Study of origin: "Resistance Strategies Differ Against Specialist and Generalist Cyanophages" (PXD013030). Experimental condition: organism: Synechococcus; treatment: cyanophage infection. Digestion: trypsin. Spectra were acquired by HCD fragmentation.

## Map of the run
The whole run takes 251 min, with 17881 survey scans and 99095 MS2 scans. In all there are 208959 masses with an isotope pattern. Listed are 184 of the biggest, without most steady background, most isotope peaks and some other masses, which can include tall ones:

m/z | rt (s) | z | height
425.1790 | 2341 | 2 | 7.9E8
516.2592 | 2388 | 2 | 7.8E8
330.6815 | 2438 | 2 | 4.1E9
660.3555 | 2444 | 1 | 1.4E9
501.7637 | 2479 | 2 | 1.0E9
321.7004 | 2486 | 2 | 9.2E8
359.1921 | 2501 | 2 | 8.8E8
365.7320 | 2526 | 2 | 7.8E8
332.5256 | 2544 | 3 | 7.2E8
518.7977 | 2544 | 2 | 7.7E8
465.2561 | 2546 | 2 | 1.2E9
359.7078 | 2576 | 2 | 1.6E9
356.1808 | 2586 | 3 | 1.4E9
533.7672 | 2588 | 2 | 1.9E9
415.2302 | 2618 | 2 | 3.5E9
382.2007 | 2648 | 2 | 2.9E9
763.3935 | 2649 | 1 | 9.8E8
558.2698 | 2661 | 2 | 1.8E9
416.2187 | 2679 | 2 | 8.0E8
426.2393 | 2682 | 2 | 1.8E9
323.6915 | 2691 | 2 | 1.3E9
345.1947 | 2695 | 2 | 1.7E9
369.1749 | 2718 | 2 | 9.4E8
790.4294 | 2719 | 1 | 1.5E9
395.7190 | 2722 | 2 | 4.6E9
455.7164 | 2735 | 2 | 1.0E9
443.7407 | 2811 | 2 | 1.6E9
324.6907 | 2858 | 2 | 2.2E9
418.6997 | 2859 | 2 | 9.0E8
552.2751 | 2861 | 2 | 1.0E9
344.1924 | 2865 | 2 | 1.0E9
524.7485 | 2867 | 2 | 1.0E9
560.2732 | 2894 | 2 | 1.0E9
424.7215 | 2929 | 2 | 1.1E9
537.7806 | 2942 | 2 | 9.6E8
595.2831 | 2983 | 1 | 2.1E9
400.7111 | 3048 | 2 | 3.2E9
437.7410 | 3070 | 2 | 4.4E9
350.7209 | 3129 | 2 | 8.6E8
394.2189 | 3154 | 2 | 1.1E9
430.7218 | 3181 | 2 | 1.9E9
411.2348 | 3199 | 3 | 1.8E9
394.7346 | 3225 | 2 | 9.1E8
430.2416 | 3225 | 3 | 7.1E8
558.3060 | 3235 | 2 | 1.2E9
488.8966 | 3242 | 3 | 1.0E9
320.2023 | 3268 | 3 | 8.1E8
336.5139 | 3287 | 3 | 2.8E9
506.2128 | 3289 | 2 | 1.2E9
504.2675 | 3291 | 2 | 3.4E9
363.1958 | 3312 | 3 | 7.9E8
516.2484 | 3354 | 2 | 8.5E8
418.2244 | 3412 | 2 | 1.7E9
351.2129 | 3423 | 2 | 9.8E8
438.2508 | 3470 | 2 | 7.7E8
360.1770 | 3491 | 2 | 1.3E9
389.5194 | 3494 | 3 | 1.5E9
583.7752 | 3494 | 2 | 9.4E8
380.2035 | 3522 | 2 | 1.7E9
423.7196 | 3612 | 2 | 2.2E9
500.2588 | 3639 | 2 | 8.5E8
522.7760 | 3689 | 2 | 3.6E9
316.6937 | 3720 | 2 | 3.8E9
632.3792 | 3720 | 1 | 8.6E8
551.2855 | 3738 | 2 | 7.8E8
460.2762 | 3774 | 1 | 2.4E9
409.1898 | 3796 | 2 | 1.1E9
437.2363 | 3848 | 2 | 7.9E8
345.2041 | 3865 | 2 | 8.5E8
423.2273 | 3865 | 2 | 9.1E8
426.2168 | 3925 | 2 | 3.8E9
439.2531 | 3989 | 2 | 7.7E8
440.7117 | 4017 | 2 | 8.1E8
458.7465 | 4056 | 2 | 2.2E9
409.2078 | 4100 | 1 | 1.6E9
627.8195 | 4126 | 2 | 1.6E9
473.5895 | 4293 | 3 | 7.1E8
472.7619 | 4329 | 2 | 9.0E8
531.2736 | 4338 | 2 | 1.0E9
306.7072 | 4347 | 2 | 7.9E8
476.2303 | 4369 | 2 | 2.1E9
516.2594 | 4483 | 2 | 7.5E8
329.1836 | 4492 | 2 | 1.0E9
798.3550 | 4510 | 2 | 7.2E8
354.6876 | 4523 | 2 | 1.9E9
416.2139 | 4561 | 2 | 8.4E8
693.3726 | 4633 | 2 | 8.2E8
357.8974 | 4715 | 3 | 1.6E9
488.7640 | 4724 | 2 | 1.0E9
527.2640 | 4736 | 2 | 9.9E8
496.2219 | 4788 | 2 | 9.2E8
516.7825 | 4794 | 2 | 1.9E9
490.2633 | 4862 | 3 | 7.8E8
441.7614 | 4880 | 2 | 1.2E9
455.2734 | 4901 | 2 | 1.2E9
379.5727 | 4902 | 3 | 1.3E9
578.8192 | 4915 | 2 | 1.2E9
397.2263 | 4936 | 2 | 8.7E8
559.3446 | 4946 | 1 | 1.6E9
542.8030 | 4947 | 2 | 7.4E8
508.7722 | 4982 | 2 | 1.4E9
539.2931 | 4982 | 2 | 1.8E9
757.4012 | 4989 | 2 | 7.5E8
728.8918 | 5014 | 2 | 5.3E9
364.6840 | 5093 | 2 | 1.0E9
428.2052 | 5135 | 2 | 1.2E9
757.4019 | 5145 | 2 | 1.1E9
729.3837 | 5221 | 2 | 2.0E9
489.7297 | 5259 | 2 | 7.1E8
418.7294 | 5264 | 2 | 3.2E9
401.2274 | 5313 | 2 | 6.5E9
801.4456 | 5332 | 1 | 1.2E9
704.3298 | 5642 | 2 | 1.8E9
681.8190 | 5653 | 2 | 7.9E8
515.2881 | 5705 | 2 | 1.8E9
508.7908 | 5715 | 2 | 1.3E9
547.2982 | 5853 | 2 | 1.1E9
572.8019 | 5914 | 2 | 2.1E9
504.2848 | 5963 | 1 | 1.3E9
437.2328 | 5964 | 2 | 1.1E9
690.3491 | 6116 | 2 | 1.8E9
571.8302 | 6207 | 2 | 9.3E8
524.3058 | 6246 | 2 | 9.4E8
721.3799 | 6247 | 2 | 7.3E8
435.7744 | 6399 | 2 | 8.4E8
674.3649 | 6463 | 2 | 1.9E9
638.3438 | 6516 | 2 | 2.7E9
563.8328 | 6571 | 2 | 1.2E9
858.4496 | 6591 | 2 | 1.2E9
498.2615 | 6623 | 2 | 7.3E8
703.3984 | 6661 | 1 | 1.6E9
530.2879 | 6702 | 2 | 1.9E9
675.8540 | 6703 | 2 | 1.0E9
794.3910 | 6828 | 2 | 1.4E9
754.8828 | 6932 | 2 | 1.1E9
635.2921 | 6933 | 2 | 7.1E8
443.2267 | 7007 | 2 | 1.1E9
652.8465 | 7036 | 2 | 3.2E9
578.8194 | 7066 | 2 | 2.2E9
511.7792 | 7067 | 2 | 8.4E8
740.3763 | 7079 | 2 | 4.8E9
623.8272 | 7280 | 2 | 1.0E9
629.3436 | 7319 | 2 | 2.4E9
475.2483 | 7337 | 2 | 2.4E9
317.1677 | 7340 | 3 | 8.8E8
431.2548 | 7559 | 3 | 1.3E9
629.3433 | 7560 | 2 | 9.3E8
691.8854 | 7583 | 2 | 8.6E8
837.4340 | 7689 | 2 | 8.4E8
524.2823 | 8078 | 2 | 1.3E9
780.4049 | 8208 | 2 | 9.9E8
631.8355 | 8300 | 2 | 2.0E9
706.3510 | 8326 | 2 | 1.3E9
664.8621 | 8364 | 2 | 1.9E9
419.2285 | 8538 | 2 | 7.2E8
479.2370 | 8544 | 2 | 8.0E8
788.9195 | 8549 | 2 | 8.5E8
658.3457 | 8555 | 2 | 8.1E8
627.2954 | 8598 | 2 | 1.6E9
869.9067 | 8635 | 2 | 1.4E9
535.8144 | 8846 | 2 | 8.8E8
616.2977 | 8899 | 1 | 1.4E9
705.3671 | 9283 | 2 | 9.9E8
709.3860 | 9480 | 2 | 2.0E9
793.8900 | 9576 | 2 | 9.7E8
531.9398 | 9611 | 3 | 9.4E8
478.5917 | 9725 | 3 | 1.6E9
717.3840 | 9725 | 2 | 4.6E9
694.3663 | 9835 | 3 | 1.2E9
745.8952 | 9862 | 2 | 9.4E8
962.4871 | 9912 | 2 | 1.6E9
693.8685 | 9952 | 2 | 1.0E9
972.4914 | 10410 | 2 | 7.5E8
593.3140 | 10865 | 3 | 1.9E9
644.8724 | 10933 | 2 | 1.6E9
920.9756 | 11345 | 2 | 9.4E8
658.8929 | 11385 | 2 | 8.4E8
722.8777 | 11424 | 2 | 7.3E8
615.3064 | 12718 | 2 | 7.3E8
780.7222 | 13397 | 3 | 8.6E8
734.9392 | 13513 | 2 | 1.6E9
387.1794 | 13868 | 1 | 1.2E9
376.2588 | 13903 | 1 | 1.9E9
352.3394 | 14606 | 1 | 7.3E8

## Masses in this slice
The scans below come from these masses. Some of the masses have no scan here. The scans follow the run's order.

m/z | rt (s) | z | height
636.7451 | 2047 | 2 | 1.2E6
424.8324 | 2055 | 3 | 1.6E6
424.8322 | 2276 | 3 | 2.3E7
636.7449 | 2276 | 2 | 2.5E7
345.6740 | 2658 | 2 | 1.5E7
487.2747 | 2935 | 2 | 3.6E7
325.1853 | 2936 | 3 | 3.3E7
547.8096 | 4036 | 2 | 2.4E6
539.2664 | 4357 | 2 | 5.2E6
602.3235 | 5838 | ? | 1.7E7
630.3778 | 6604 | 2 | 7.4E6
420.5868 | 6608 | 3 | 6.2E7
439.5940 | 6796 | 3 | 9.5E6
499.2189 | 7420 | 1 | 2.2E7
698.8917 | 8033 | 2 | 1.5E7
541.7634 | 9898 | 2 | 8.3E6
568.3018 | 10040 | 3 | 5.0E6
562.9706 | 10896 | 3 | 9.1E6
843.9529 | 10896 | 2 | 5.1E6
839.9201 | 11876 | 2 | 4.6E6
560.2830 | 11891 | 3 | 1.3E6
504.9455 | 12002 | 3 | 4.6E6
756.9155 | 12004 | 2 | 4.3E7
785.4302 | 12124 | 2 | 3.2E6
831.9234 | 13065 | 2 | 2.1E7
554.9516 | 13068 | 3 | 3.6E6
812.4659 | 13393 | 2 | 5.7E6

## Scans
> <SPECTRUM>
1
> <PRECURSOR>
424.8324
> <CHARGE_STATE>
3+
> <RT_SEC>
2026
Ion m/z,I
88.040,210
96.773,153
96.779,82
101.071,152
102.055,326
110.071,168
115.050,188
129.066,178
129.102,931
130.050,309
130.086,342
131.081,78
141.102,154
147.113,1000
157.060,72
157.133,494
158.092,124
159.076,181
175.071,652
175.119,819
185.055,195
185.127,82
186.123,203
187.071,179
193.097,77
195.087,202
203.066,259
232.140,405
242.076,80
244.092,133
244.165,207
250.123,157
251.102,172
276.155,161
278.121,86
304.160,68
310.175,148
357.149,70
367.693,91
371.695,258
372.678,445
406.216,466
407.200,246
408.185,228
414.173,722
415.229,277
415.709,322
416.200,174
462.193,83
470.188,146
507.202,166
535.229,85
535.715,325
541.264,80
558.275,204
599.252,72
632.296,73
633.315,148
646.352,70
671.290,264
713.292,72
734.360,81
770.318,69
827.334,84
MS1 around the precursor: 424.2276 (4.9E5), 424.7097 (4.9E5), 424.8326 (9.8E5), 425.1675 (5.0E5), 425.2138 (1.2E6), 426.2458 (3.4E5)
Interpreted peaks: 88.040 [a1], 102.055 [imm E], 110.071 [imm H], 158.092 [y1-17], 175.071 [a2], 175.119 [y1], 185.055 [b2-18], 203.066 [b2], 232.140 [y2], 242.076 [b3-18], 244.092 [GGE internal], 357.149 [y7(2+)], 414.173 [y9(2+)], 462.193 [y4], 470.188 [y10-17(2+)], 507.202 [y11(2+)], 535.715 [y12(2+)], 599.252 [y5], 713.292 [y7], 770.318 [y8], 827.334 [y9]
Shortlist:
1. DSGGEGGGGHDDGR: high

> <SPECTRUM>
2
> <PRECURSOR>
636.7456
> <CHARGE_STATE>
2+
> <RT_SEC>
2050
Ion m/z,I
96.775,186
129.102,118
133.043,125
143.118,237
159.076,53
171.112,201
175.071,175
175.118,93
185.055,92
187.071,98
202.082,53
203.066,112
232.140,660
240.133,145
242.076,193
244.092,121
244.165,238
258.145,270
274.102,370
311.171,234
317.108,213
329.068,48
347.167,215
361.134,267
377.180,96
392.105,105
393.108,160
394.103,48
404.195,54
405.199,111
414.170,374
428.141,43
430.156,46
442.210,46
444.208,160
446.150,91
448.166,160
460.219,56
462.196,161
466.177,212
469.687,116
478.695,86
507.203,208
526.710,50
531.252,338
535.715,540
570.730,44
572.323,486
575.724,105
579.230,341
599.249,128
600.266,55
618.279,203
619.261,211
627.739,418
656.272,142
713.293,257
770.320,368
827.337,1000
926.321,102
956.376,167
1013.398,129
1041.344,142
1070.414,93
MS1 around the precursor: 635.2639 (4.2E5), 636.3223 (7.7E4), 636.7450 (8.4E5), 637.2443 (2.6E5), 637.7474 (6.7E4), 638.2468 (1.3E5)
Same neutral mass as scan 1, at another charge and at about the same time. The peaks in common include that scan's y4, y5, y7, y8, y9, y9(2+), y11(2+) and y12(2+).
Interpreted peaks: 159.076 [GE-28 internal], 175.071 [a2], 175.118 [y1], 185.055 [b2-18], 187.071 [GE internal], 202.082 [SGG internal], 203.066 [b2], 232.140 [y2], 242.076 [b3-18], 244.092 [GGE internal], 317.108 [b4], 347.167 [y3], 414.170 [y9(2+)], 428.141 [b5-18], 446.150 [b5], 462.196 [y4], 469.687 [y10-18(2+)], 478.695 [y10(2+)], 507.203 [y11(2+)], 526.710 [y12-18(2+)], 535.715 [y12(2+)], 579.230 [y13(2+)], 599.249 [y5], 627.739 [precursor-18(2+)], 656.272 [y6], 713.293 [y7], 770.320 [y8], 827.337 [y9], 926.321 [b11], 956.376 [y10], 1013.398 [y11], 1041.344 [b12], 1070.414 [y12]
Shortlist:
1. DSGGEGGGGHDDGR: high

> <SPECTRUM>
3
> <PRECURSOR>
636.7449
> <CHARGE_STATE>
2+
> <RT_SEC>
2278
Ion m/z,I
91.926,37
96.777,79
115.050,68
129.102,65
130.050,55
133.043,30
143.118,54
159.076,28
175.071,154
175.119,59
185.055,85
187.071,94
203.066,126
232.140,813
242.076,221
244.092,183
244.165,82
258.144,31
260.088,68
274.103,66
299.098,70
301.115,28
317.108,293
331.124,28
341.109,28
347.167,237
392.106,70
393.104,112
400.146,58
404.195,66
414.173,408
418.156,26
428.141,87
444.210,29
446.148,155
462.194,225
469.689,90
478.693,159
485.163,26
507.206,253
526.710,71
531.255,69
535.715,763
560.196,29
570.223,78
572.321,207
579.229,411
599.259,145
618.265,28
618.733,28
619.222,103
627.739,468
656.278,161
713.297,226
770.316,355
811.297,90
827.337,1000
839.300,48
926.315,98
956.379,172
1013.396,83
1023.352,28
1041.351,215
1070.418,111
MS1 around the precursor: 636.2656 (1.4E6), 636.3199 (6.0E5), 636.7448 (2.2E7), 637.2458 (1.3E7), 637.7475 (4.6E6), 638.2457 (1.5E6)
Same neutral mass as scan 1, at another charge, but 4 min later. The peaks in common include that scan's y4, y5, y7, y8, y9, y9(2+), y11(2+) and y12(2+).
Interpreted peaks: 115.050 [GG internal], 159.076 [GE-28 internal], 175.071 [a2], 175.119 [y1], 185.055 [b2-18], 187.071 [GE internal], 203.066 [b2], 232.140 [y2], 242.076 [b3-18], 244.092 [GGE internal], 260.088 [b3], 299.098 [b4-18], 301.115 [GGEG internal], 317.108 [b4], 331.124 [SGGE internal], 347.167 [y3], 414.173 [y9(2+)], 418.156 [a5], 428.141 [b5-18], 446.148 [b5], 462.194 [y4], 469.689 [y10-18(2+)], 478.693 [y10(2+)], 485.163 [b6-18], 507.206 [y11(2+)], 526.710 [y12-18(2+)], 535.715 [y12(2+)], 560.196 [b7], 570.223 [y13-18(2+)], 579.229 [y13(2+)], 599.259 [y5], 627.739 [precursor-18(2+)], 656.278 [y6], 713.297 [y7], 770.316 [y8], 811.297 [b10], 827.337 [y9], 926.315 [b11], 956.379 [y10], 1013.396 [y11], 1041.351 [b12], 1070.418 [y12]
Shortlist:
1. DSGGEGGGGHDDGR: high

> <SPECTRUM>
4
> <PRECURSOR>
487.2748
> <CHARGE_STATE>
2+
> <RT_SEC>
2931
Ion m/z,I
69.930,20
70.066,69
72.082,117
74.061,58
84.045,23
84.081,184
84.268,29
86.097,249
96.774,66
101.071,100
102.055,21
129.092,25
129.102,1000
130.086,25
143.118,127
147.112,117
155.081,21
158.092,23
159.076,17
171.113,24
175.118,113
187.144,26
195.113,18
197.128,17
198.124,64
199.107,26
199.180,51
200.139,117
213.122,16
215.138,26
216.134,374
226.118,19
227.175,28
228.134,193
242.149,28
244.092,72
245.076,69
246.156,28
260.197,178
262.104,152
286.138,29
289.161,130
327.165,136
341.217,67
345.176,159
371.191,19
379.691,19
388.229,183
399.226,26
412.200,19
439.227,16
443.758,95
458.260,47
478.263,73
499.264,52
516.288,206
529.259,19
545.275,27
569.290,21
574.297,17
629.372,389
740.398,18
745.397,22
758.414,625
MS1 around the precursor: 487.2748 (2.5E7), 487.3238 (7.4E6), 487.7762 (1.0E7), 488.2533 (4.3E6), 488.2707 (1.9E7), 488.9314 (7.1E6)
Interpreted peaks: 72.082 [imm V], 84.045 [imm E-18], 84.081 [imm K-17], 86.097 [imm L/I], 101.071 [imm Q], 102.055 [imm E], 158.092 [y1-17], 175.118 [y1], 198.124 [b2-18], 199.107 [b2-17], 200.139 [QV-28 internal], 216.134 [b2], 228.134 [QV internal], 242.149 [LQ internal], 289.161 [y3], 327.165 [b3-18], 341.217 [LQV internal], 345.176 [b3], 371.191 [ELQ internal], 388.229 [y4], 443.758 [y8(2+)], 458.260 [b4], 499.264 [y5-17], 516.288 [y5], 569.290 [b5-17], 629.372 [y6], 740.398 [y7-18], 758.414 [y7]
Shortlist:
1. SKELQVGGR: high

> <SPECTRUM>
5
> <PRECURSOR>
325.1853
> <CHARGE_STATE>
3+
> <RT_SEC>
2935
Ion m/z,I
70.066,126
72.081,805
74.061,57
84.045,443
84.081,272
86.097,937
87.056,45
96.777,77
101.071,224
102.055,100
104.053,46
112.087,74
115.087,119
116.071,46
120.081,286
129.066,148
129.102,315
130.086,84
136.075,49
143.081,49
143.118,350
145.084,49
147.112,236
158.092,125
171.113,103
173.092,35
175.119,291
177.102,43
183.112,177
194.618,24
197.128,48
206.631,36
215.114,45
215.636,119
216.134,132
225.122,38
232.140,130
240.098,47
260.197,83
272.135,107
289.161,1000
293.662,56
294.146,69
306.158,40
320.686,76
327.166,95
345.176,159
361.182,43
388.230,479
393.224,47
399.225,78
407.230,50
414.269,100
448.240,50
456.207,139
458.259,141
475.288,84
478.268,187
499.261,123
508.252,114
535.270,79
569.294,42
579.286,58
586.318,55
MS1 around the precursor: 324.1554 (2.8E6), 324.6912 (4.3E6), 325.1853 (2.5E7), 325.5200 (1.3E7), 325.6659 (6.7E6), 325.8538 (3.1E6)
Same neutral mass as scan 4, in a different charge state and at about the same time. Recurring here: that scan's b2, b3, b4, y1, y3 and y4.
Interpreted peaks: 72.081 [imm V], 84.045 [imm E-18], 84.081 [imm K-17], 86.097 [imm L/I], 101.071 [imm Q], 102.055 [imm E], 112.087 [imm R-17], 145.084 [y3(2+)], 158.092 [y1-17], 173.092 [b3(2+)], 175.119 [y1], 194.618 [y4(2+)], 215.114 [y2-17], 216.134 [b2], 232.140 [y2], 272.135 [y3-17], 289.161 [y3], 293.662 [b5(2+)], 327.166 [b3-18], 345.176 [b3], 388.230 [y4], 458.259 [b4], 499.261 [y5-17], 569.294 [b5-17], 586.318 [b5]
Shortlist:
1. SKELQVGGR: high

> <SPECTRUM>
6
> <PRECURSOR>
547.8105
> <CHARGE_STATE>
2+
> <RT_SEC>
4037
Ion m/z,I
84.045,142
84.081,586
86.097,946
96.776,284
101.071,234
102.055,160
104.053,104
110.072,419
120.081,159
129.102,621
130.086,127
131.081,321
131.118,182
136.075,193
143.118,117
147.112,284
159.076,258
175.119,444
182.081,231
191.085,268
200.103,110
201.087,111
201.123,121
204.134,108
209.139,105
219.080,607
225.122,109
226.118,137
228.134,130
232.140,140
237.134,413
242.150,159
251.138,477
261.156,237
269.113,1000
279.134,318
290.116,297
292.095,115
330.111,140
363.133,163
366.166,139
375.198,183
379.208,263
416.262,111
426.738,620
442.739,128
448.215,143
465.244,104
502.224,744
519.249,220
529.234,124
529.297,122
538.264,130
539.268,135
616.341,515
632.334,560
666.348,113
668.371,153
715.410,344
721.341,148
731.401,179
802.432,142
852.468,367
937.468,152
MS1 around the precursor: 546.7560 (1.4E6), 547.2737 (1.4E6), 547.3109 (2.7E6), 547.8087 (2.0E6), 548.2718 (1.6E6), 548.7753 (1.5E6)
Interpreted peaks: 84.045 [imm E-18], 86.097 [imm L/I], 101.071 [imm Q], 102.055 [imm E], 110.072 [imm H], 175.119 [y1], 225.122 [b2-17], 242.150 [b2], 379.208 [b3], 416.262 [y3], 426.738 [y7(2+)], 616.341 [y5], 715.410 [y6], 852.468 [y7]
Shortlist:
1. LQHVAELQR at M+1: high

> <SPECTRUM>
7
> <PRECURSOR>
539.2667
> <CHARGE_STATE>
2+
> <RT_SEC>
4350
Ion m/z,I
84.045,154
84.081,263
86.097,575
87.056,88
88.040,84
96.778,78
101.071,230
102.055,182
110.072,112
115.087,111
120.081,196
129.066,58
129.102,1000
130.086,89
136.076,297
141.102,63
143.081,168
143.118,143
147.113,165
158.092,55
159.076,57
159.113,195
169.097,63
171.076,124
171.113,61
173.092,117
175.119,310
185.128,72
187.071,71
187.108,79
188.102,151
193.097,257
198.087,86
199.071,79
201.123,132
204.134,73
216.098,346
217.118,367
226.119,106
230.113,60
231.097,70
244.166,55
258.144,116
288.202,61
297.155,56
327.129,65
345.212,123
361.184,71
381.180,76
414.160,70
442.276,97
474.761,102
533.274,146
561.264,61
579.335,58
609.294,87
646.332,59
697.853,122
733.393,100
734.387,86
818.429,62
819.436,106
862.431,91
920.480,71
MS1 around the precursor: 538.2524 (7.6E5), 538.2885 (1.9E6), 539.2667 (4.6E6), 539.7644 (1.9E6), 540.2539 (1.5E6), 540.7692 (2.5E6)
Interpreted peaks: 84.045 [imm E-18], 84.081 [imm K-17], 86.097 [imm L/I], 87.056 [a1], 102.055 [y1-18], 188.102 [a2], 198.087 [b2-18], 199.071 [b2-17], 216.098 [b2], 217.118 [y2], 258.144 [SLG internal], 327.129 [b3-18], 345.212 [y3], 414.160 [b4-18], 533.274 [y5], 733.393 [y7], 862.431 [y8]
Shortlist:
1. NTESLGMKPT: high

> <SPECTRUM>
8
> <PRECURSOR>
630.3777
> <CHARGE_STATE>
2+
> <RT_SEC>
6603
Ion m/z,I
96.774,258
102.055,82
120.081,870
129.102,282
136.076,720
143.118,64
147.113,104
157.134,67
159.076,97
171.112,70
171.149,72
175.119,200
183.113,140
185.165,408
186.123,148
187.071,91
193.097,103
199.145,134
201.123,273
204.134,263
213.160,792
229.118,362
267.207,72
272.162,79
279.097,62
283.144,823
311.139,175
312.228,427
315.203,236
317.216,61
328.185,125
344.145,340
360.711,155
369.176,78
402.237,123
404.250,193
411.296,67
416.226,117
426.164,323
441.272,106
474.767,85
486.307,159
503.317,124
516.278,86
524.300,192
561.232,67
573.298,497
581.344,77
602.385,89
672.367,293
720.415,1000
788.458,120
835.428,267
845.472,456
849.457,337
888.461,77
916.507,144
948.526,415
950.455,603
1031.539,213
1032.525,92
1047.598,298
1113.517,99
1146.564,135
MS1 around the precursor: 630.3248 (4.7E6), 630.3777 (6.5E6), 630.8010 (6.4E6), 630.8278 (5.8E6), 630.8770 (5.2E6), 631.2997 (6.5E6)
Interpreted peaks: 102.055 [imm E], 175.119 [y1], 185.165 [a2], 213.160 [b2], 312.228 [b3], 328.185 [VVE internal], 360.711 [y6(2+)], 411.296 [b4], 416.226 [y7-18(2+)], 441.272 [LVVE internal], 474.767 [y8(2+)], 486.307 [y4], 524.300 [y9(2+)], 720.415 [y6], 849.457 [y7], 948.526 [y8], 1047.598 [y9]
Shortlist:
1. VLVVEPHPTLR: high

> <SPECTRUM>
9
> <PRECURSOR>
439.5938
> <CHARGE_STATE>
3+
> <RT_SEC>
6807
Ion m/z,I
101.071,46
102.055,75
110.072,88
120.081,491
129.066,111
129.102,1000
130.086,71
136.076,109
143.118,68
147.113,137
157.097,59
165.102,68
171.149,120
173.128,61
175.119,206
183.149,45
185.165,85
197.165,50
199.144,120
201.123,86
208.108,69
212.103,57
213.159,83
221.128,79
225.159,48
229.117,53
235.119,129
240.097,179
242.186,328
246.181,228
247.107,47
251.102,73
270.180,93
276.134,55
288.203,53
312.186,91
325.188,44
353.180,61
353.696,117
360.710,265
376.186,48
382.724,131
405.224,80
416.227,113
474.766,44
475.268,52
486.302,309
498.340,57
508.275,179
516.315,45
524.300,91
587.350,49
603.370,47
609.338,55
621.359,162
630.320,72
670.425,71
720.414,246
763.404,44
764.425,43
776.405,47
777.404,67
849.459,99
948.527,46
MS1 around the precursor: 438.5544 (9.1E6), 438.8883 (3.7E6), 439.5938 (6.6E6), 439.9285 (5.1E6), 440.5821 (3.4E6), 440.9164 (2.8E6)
Against scan 8, this peptide measures about 57.02 Da heavier. Shared peaks include that scan's y1, y4, y6, y6(2+), y7, y8, y8(2+) and y9(2+). Shifted by that mass: scan 8's b2 to 270.180.
Interpreted peaks: 102.055 [imm E], 110.072 [imm H], 129.102 [a1], 157.097 [b1], 171.149 [VV-28 internal], 175.119 [y1], 185.165 [LV-28 internal], 199.144 [VV internal], 201.123 [VE-28 internal], 213.159 [LV internal], 229.117 [VE internal], 235.119 [PH internal], 242.186 [a2], 270.180 [b2], 288.203 [y2], 312.186 [y5(2+)], 360.710 [y6(2+)], 416.227 [y7-18(2+)], 474.766 [y8(2+)], 475.268 [y8(2+) iso1], 486.302 [y4], 524.300 [y9(2+)], 720.414 [y6], 849.459 [y7], 948.527 [y8]
Shortlist:
1. (+57.02)-VLVVEPHPTLR: fairly high

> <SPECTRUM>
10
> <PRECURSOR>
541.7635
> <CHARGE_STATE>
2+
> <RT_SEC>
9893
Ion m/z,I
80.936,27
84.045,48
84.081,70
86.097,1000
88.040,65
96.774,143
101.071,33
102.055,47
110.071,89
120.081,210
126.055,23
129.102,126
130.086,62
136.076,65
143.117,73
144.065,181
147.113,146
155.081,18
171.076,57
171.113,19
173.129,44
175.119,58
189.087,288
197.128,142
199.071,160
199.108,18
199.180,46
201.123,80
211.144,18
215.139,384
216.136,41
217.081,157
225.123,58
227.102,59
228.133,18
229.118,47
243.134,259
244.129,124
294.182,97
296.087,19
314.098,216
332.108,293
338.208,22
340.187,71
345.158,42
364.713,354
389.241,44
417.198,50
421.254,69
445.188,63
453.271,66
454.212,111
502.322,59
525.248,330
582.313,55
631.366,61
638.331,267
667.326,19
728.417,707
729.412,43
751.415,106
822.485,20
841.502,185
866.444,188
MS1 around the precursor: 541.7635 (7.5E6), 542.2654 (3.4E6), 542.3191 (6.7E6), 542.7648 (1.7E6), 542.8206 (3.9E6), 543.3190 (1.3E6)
Interpreted peaks: 84.081 [imm K-17], 86.097 [imm L/I], 88.040 [a1], 120.081 [imm F], 129.102 [y1-18], 130.086 [y1-17], 147.113 [y1], 189.087 [a2], 199.071 [b2-18], 201.123 [DL-28 internal], 217.081 [b2], 229.118 [DL internal], 294.182 [y2], 314.098 [b3-18], 332.108 [b3], 345.158 [LAC(+57.02) internal], 417.198 [a4], 445.188 [b4], 454.212 [y3], 525.248 [y4], 638.331 [y5], 751.415 [y6], 866.444 [y7]
Shortlist:
1. DTDLLAC(+57.02)FK: high

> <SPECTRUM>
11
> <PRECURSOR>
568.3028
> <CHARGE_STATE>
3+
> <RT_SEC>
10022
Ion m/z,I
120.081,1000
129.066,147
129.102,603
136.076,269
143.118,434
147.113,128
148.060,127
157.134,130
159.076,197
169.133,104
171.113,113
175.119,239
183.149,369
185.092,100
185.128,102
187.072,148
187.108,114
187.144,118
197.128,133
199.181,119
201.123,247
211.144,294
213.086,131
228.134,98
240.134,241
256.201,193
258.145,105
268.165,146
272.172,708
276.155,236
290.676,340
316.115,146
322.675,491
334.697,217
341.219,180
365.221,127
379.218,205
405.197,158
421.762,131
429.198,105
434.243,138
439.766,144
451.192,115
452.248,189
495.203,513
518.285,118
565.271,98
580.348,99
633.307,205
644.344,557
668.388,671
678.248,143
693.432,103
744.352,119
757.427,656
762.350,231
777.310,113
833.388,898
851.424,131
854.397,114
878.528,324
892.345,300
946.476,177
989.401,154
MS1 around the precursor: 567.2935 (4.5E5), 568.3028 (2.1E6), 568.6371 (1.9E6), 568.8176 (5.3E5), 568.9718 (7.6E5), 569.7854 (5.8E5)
Interpreted peaks: 148.060 [y1], 159.076 [b2], 258.145 [y2-18], 276.155 [y2], 316.115 [AED internal], 322.675 [b6(2+)], 379.218 [b7(2+)], 405.197 [y3], 429.198 [IAED internal], 518.285 [y4], 580.348 [b6-64], 633.307 [y5], 644.344 [b6], 693.432 [b7-64], 757.427 [b7], 762.350 [y6], 833.388 [y7], 946.476 [y8]
Shortlist:
1. TGKPLM(+15.99)IIAEDIEKE: fairly high
2. TGKP(+15.99)LMIIAEDIEKE: very low

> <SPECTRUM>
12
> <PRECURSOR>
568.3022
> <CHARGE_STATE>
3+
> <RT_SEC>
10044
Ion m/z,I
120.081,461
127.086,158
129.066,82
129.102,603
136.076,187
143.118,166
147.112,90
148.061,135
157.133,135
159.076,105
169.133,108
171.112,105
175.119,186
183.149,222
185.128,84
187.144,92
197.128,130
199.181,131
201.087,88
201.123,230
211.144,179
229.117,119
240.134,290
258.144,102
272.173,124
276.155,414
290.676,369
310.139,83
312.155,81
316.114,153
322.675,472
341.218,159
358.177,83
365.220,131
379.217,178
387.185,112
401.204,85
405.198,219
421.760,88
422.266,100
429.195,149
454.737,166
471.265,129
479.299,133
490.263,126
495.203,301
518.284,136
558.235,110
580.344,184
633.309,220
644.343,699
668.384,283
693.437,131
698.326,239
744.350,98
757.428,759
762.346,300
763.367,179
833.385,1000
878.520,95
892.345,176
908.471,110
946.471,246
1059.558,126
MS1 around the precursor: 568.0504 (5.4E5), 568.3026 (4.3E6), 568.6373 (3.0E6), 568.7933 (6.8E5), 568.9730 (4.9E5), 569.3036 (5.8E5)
Same precursor as scan 11 and at about the same time. Recurring here: scan 11's y1, y2, y3, y4, y5, y6, y7 and y8.
Interpreted peaks: 148.061 [y1], 157.133 [IA-28 internal], 159.076 [b2], 183.149 [PL-28 internal], 185.128 [IA internal], 201.087 [AE internal], 201.123 [DI-28 internal], 211.144 [PL internal], 229.117 [DI internal], 258.144 [y2-18], 276.155 [y2], 316.114 [AED internal], 322.675 [b6(2+)], 358.177 [PLM(+15.99) internal], 379.217 [b7(2+)], 387.185 [y3-18], 405.198 [y3], 429.195 [IAED internal], 471.265 [PLM(+15.99)I internal], 479.299 [b5-18], 518.284 [y4], 580.344 [b6-64], 633.309 [y5], 644.343 [b6], 757.428 [b7], 762.346 [y6], 833.385 [y7], 946.471 [y8], 1059.558 [y9]
Shortlist:
1. TGKPLM(+15.99)IIAEDIEKE: fairly high

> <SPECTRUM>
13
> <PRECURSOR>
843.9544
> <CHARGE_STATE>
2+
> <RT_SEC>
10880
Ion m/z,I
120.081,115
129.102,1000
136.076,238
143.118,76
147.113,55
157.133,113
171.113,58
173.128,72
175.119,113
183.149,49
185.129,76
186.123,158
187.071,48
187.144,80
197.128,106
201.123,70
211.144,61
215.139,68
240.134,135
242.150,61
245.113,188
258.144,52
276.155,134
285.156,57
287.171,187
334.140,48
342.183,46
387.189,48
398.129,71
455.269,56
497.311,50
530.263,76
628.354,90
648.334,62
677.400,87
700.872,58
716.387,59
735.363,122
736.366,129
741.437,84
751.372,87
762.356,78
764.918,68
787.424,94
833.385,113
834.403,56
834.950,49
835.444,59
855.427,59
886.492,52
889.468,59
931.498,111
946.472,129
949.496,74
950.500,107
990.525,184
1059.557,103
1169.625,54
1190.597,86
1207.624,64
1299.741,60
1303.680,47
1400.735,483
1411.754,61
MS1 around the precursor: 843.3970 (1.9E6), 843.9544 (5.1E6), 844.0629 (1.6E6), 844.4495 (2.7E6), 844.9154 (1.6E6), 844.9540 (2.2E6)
Relative to scan 12, the neutral mass is about 15.99 Da lighter. Recurring here: that scan's y2, y6, y7, y8 and y9. Shifted by that mass: scan 12's b6 to 628.354, b7 to 741.437.
Interpreted peaks: 258.144 [y2-18], 276.155 [y2], 287.171 [b3], 342.183 [PLM internal], 387.189 [y3-18], 455.269 [PLMI internal], 497.311 [b5], 628.354 [b6], 700.872 [y12(2+)], 741.437 [b7], 762.356 [y6], 764.918 [y13(2+)], 833.385 [y7], 834.950 [precursor-18(2+)], 835.444 [precursor-17(2+)], 946.472 [y8], 1059.557 [y9], 1169.625 [b11], 1190.597 [y10], 1303.680 [y11], 1400.735 [y12], 1411.754 [b13]
Shortlist:
1. TGKPLMIIAEDIEKE: high

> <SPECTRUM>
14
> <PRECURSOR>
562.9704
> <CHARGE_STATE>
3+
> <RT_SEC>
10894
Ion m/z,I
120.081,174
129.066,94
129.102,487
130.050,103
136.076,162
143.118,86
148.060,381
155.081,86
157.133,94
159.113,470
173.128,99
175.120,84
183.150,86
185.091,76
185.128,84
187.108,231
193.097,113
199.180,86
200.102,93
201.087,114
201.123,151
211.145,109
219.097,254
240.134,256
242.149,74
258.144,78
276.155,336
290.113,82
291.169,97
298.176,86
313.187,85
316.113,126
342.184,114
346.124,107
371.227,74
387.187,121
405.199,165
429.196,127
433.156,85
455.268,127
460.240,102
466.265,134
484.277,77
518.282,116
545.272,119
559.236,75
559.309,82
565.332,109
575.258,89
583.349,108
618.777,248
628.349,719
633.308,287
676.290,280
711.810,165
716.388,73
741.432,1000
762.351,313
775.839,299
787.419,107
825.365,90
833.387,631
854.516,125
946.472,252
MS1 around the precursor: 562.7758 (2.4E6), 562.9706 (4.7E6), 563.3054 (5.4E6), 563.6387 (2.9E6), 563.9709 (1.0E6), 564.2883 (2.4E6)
The same neutral mass as scan 13, in a different charge state and at about the same time. Recurring here: scan 13's b6, b7, y2, y6, y7 and y8.
Interpreted peaks: 130.050 [y1-18], 148.060 [y1], 157.133 [IA-28 internal], 183.150 [PL-28 internal], 185.128 [IA internal], 201.087 [AE internal], 211.145 [PL internal], 258.144 [y2-18], 276.155 [y2], 316.113 [AED internal], 342.184 [PLM internal], 371.227 [IEK internal], 387.187 [y3-18], 405.199 [y3], 429.196 [IAED internal], 455.268 [PLMI internal], 518.282 [y4], 628.349 [b6], 633.308 [y5], 741.432 [b7], 762.351 [y6], 833.387 [y7], 854.516 [b8], 946.472 [y8]
Shortlist:
1. TGKPLMIIAEDIEKE: high

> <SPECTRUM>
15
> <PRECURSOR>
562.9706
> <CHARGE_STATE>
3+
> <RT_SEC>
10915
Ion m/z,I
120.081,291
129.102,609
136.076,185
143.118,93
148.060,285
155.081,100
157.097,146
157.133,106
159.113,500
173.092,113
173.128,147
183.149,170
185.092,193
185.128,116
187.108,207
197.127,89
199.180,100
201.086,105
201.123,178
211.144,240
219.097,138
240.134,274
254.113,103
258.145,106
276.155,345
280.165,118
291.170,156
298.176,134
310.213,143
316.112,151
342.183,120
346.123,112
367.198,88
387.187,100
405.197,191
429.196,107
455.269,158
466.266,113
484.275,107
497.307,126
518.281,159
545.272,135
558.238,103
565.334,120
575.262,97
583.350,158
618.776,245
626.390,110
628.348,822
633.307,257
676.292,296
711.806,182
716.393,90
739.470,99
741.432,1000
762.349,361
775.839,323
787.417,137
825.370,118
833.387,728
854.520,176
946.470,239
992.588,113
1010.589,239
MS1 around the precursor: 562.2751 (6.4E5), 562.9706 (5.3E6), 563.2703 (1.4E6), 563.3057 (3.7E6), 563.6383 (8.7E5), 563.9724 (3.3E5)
Same precursor as scan 14 and at about the same time. Recurring here: scan 14's y1, y2, y3, y4, y5, y6, y7 and y8.
Interpreted peaks: 148.060 [y1], 258.145 [y2-18], 276.155 [y2], 316.112 [AED internal], 342.183 [PLM internal], 367.198 [b4-17], 387.187 [y3-18], 405.197 [y3], 429.196 [IAED internal], 455.269 [PLMI internal], 497.307 [b5], 518.281 [y4], 628.348 [b6], 633.307 [y5], 741.432 [b7], 762.349 [y6], 833.387 [y7], 854.520 [b8], 946.470 [y8]
Shortlist:
1. TGKPLMIIAEDIEKE: high

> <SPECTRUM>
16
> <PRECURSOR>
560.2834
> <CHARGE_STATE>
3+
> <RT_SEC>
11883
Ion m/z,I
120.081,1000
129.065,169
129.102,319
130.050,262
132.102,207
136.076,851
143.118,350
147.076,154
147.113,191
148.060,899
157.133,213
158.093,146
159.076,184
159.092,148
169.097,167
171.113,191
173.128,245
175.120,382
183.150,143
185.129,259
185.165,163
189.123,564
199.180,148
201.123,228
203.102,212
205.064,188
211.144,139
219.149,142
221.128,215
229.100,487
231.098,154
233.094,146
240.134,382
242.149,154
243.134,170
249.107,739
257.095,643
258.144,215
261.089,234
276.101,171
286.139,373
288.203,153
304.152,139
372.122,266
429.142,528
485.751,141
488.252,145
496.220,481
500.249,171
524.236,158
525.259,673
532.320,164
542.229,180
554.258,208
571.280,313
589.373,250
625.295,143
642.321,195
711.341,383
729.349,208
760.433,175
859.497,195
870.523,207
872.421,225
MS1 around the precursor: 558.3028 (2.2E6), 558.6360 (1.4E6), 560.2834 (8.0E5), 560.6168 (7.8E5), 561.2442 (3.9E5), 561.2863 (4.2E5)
Interpreted peaks: 130.050 [y1-18], 148.060 [y1], 231.098 [y2-18], 240.134 [b3-18], 242.149 [IAG internal], 249.107 [y2], 258.144 [b3], 276.101 [AGM(+15.99) internal], 500.249 [b5], 554.258 [b6-17], 571.280 [b6], 625.295 [b7-17], 642.321 [b7], 711.341 [b8-18], 729.349 [b8]
Shortlist:
1. SGLQNAASIAGM(+15.99)VLTTE: fairly high

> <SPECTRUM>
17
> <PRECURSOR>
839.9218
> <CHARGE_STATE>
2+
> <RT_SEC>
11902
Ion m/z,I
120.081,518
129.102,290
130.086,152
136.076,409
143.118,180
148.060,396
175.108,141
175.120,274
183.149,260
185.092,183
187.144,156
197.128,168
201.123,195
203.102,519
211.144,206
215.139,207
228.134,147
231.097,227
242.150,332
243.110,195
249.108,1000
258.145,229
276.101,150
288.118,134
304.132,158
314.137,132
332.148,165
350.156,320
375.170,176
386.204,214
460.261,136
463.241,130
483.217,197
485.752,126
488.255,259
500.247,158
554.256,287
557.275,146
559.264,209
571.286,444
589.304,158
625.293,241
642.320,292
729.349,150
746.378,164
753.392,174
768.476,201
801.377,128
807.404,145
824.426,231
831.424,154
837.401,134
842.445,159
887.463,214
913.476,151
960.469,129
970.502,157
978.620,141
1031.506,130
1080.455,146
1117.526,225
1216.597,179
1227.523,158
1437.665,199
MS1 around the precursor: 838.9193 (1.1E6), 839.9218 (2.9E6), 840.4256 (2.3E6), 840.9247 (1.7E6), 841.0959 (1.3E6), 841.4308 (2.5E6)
The same neutral mass as scan 16, at another charge and at about the same time. The peaks in common include scan 16's b3, b5, b6, b7, b8, y1 and y2.
Interpreted peaks: 148.060 [y1], 175.108 [TT-28 internal], 185.092 [TT-18 internal], 187.144 [LT-28 internal], 197.128 [LT-18 internal], 201.123 [SI internal], 203.102 [TT internal], 215.139 [LT internal], 231.097 [y2-18], 242.150 [LQ internal], 243.110 [QN internal], 249.108 [y2], 258.145 [b3], 276.101 [AGM(+15.99) internal], 304.132 [GM(+15.99)V internal], 332.148 [y3-18], 350.156 [y3], 375.170 [AGM(+15.99)V internal], 386.204 [b4], 463.241 [y4], 483.217 [b5-17], 500.247 [b5], 554.256 [b6-17], 571.286 [b6], 625.293 [b7-17], 642.320 [b7], 729.349 [b8], 824.426 [b9-18], 837.401 [y8], 842.445 [b9], 913.476 [b10], 970.502 [b11], 1117.526 [b12], 1216.597 [b13]
Shortlist:
1. SGLQNAASIAGM(+15.99)VLTTE: high

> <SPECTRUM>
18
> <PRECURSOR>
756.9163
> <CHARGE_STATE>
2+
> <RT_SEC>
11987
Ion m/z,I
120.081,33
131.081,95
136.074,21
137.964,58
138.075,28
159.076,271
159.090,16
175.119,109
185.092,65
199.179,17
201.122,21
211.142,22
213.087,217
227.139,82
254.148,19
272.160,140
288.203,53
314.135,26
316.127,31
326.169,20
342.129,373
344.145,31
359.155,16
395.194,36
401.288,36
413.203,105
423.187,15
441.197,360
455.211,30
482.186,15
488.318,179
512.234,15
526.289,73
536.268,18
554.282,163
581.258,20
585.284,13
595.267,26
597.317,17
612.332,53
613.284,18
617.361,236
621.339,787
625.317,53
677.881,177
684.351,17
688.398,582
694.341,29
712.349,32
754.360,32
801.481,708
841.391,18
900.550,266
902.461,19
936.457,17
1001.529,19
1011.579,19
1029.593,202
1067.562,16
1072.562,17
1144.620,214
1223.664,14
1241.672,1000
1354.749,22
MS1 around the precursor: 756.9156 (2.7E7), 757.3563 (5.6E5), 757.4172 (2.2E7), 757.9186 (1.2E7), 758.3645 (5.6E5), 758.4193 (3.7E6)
Interpreted peaks: 131.081 [a2], 159.076 [b2], 175.119 [y1], 185.092 [PD-28 internal], 201.122 [SL internal], 211.142 [LP internal], 213.087 [PD internal], 254.148 [b3-18], 272.160 [b3], 288.203 [y2], 326.169 [LPD internal], 342.129 [PDE internal], 344.145 [DEV internal], 401.288 [y3], 441.197 [PDEV internal], 455.211 [LPDE internal], 488.318 [y4], 554.282 [PDEVL internal], 585.284 [a6], 595.267 [b6-18], 612.332 [y11-18(2+)], 613.284 [b6], 617.361 [y5], 621.339 [y11(2+)], 625.317 [PDEVLA internal], 677.881 [y12(2+)], 684.351 [a7], 688.398 [y6], 694.341 [b7-18], 712.349 [b7], 801.481 [y7], 900.550 [y8], 1011.579 [y9-18], 1029.593 [y9], 1144.620 [y10], 1223.664 [y11-18], 1241.672 [y11], 1354.749 [y12]
Shortlist:
1. SALPDEVLAESLIR: high

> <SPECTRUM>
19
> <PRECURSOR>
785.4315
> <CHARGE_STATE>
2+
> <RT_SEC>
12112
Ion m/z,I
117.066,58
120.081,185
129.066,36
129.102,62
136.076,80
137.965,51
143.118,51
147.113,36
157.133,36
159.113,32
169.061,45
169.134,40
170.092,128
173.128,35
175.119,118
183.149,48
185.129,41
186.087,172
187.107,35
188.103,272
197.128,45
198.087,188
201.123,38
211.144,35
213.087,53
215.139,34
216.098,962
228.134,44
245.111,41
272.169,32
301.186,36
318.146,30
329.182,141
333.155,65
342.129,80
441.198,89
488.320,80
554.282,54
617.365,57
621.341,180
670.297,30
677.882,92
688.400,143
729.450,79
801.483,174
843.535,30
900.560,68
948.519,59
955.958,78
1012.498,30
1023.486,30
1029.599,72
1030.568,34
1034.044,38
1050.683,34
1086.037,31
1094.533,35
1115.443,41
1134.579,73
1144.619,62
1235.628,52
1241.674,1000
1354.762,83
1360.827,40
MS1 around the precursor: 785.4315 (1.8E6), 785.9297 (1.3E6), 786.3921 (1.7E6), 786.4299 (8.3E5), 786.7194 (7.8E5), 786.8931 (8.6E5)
Against scan 18, this peptide measures about 57.03 Da heavier. Recurring here: scan 18's y7, y8, y9, y10, y11, y11(2+), y12 and y12(2+). Shifted by that mass: that scan's b3 to 329.182.
Interpreted peaks: 117.066 [a1], 157.133 [AL-28 internal], 173.128 [SL-28 internal], 175.119 [y1], 183.149 [LP-28 internal], 185.129 [AL internal], 188.103 [a2], 198.087 [b2-18], 201.123 [SL internal], 211.144 [LP internal], 213.087 [PD internal], 216.098 [b2], 301.186 [a3], 329.182 [b3], 342.129 [PDE internal], 441.198 [PDEV internal], 488.320 [y4], 554.282 [PDEVL internal], 617.365 [y5], 621.341 [y11(2+)], 677.882 [y12(2+)], 688.400 [y6], 801.483 [y7], 900.560 [y8], 1029.599 [y9], 1144.619 [y10], 1241.674 [y11], 1354.762 [y12]
Shortlist:
1. (+57.02)-SALPDEVLAESLIR: medium

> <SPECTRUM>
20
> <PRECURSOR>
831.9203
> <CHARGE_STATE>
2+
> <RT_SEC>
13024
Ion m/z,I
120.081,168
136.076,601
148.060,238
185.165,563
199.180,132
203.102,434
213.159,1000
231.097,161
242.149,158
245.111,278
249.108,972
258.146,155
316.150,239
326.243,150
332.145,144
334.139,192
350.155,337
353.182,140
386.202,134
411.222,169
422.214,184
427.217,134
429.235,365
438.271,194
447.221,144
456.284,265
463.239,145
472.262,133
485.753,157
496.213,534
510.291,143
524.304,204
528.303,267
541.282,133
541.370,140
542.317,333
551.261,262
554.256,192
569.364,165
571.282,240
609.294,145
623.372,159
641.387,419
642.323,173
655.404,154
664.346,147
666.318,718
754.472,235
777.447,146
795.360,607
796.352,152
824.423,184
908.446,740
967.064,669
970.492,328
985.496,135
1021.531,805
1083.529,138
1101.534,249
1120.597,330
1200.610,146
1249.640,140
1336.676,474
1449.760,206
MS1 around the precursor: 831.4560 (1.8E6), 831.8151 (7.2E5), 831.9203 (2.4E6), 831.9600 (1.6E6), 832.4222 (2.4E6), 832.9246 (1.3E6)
Against scan 16, the neutral mass is about 16.00 Da lighter. Shared peaks include that scan's b3, b6, b7, y1 and y2.
Interpreted peaks: 148.060 [y1], 231.097 [y2-18], 242.149 [IAG internal], 249.108 [y2], 258.146 [b3], 332.145 [y3-18], 350.155 [y3], 386.202 [b4], 463.239 [y4], 554.256 [b6-17], 571.282 [b6], 642.323 [b7], 824.423 [b9-18], 970.492 [b11], 1021.531 [y10], 1083.529 [b12-18], 1101.534 [b12], 1200.610 [b13]
Shortlist:
1. SGLQNAASIAGMVLTTE: high

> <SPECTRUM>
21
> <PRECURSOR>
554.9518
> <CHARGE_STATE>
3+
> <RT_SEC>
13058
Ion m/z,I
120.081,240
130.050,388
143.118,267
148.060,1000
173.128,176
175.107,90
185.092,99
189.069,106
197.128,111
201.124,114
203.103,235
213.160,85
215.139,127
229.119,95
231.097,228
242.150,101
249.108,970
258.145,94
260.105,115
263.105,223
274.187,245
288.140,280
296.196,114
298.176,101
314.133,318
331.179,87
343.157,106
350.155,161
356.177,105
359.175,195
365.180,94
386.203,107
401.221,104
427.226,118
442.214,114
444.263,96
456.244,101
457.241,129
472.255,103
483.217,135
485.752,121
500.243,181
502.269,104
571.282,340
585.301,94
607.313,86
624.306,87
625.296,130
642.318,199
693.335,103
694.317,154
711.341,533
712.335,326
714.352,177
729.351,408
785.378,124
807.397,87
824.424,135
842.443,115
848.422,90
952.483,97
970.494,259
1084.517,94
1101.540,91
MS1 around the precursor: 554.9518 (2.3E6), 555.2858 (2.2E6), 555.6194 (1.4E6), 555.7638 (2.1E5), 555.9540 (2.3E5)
Same neutral mass as scan 20, in a different charge state. The peaks in common include scan 20's b4, b6, b7, b11, b12, y1, y2 and y3.
Interpreted peaks: 130.050 [y1-18], 148.060 [y1], 173.128 [SI-28 internal], 175.107 [TT-28 internal], 185.092 [TT-18 internal], 189.069 [GM internal], 197.128 [LT-18 internal], 201.124 [SI internal], 203.103 [TT internal], 213.160 [VL internal], 215.139 [LT internal], 231.097 [y2-18], 242.150 [LQ internal], 249.108 [y2], 258.145 [b3], 260.105 [AGM internal], 288.140 [GMV internal], 350.155 [y3], 359.175 [AGMV internal], 386.203 [b4], 401.221 [GMVL internal], 427.226 [LQNA internal], 483.217 [b5-17], 500.243 [b5], 571.282 [b6], 624.306 [b7-18], 625.296 [b7-17], 642.318 [b7], 711.341 [b8-18], 729.351 [b8], 824.424 [b9-18], 842.443 [b9], 952.483 [b11-18], 970.494 [b11], 1084.517 [b12-17], 1101.540 [b12]
Shortlist:
1. SGLQNAASIAGMVLTTE: high

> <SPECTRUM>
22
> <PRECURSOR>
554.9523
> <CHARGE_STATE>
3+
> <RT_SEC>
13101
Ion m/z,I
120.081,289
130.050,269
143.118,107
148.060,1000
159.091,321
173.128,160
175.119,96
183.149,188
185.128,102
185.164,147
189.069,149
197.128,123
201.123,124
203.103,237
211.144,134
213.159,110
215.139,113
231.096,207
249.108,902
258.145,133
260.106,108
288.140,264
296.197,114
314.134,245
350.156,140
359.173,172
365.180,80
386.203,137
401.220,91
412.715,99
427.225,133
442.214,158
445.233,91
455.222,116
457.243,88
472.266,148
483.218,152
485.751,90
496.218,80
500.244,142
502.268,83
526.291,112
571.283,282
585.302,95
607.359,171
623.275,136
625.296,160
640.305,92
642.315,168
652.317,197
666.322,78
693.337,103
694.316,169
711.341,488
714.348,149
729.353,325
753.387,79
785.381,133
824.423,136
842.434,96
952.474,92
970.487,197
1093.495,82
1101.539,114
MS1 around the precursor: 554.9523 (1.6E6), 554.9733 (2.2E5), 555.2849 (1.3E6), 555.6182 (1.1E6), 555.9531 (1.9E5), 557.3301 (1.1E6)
Same precursor as scan 21. The peaks in common include scan 21's b7, b8, b9, b11, b12, y1, y2 and y3.
Interpreted peaks: 130.050 [y1-18], 148.060 [y1], 173.128 [SI-28 internal], 185.128 [IA internal], 185.164 [VL-28 internal], 189.069 [GM internal], 197.128 [LT-18 internal], 201.123 [SI internal], 203.103 [TT internal], 213.159 [VL internal], 215.139 [LT internal], 231.096 [y2-18], 249.108 [y2], 258.145 [b3], 260.106 [AGM internal], 288.140 [GMV internal], 350.156 [y3], 359.173 [AGMV internal], 386.203 [b4], 401.220 [GMVL internal], 445.233 [y4-18], 483.218 [b5-17], 500.244 [b5], 571.283 [b6], 625.296 [b7-17], 642.315 [b7], 693.337 [y6], 711.341 [b8-18], 729.353 [b8], 824.423 [b9-18], 842.434 [b9], 952.474 [b11-18], 970.487 [b11], 1101.539 [b12]
Shortlist:
1. SGLQNAASIAGMVLTTE: high

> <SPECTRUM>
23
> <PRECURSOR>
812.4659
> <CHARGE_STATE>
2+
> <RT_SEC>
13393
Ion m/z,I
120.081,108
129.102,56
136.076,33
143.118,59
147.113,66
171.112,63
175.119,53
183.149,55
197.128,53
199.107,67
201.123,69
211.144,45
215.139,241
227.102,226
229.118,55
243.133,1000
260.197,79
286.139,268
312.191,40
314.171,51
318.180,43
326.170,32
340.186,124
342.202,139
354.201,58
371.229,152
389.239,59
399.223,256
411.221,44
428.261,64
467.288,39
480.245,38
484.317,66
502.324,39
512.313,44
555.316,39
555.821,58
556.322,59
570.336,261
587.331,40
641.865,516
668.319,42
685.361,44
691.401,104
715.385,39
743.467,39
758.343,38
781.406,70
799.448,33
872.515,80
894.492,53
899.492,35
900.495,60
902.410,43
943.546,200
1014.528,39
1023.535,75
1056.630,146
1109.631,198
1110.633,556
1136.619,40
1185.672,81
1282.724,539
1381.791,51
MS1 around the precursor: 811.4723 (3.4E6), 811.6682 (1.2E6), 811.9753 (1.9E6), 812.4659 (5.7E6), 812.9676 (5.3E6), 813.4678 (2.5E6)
Interpreted peaks: 129.102 [y1-18], 147.113 [y1], 197.128 [VP internal], 199.107 [PE-28 internal], 201.123 [EV-28 internal], 215.139 [a2], 227.102 [PE internal], 229.118 [EV internal], 243.133 [b2], 260.197 [y2], 314.171 [EIA internal], 326.170 [EVP internal], 340.186 [PEI internal], 342.202 [b3], 371.229 [y3-18], 389.239 [y3], 411.221 [PEIA internal], 484.317 [y4-18], 502.324 [y4], 641.865 [y11(2+)], 691.401 [y12(2+)], 743.467 [y6], 872.515 [y7], 943.546 [y8], 1056.630 [y9], 1185.672 [y10], 1282.724 [y11], 1381.791 [y12]
Shortlist:
1. IEVPEIAEQLIEIK: high
Likely also present: GIDLLPLTIDPLQGR (2+, m/z 810.97): 171.112 [b2], 175.119 [y1], 286.139 [b3], 399.223 [b4], 570.336 [y5], 685.361 [y6], 899.492 [y8], 1109.631 [y10]

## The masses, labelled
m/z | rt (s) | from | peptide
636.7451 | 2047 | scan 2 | DSGGEGGGGHDDGR
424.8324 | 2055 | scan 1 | DSGGEGGGGHDDGR
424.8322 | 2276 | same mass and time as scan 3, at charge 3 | DSGGEGGGGHDDGR
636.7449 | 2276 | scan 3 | DSGGEGGGGHDDGR
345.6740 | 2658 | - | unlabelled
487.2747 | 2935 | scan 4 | SKELQVGGR
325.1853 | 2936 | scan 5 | SKELQVGGR
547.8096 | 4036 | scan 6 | LQHVAELQR at M+1
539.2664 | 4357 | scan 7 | NTESLGMKPT
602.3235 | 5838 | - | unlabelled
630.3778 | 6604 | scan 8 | VLVVEPHPTLR
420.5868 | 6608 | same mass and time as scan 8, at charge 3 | VLVVEPHPTLR
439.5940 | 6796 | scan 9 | (+57.02)-VLVVEPHPTLR
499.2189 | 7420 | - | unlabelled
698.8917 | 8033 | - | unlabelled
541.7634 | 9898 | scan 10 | DTDLLAC(+57.02)FK
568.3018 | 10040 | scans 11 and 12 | TGKPLM(+15.99)IIAEDIEKE
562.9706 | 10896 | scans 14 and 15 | TGKPLMIIAEDIEKE
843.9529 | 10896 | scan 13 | TGKPLMIIAEDIEKE
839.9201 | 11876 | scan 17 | SGLQNAASIAGM(+15.99)VLTTE
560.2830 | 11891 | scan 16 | SGLQNAASIAGM(+15.99)VLTTE
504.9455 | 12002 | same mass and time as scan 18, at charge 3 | SALPDEVLAESLIR
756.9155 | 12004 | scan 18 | SALPDEVLAESLIR
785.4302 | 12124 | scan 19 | (+57.02)-SALPDEVLAESLIR (uncertain)
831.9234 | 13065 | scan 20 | SGLQNAASIAGMVLTTE
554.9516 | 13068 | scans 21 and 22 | SGLQNAASIAGMVLTTE
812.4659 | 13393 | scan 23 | IEVPEIAEQLIEIK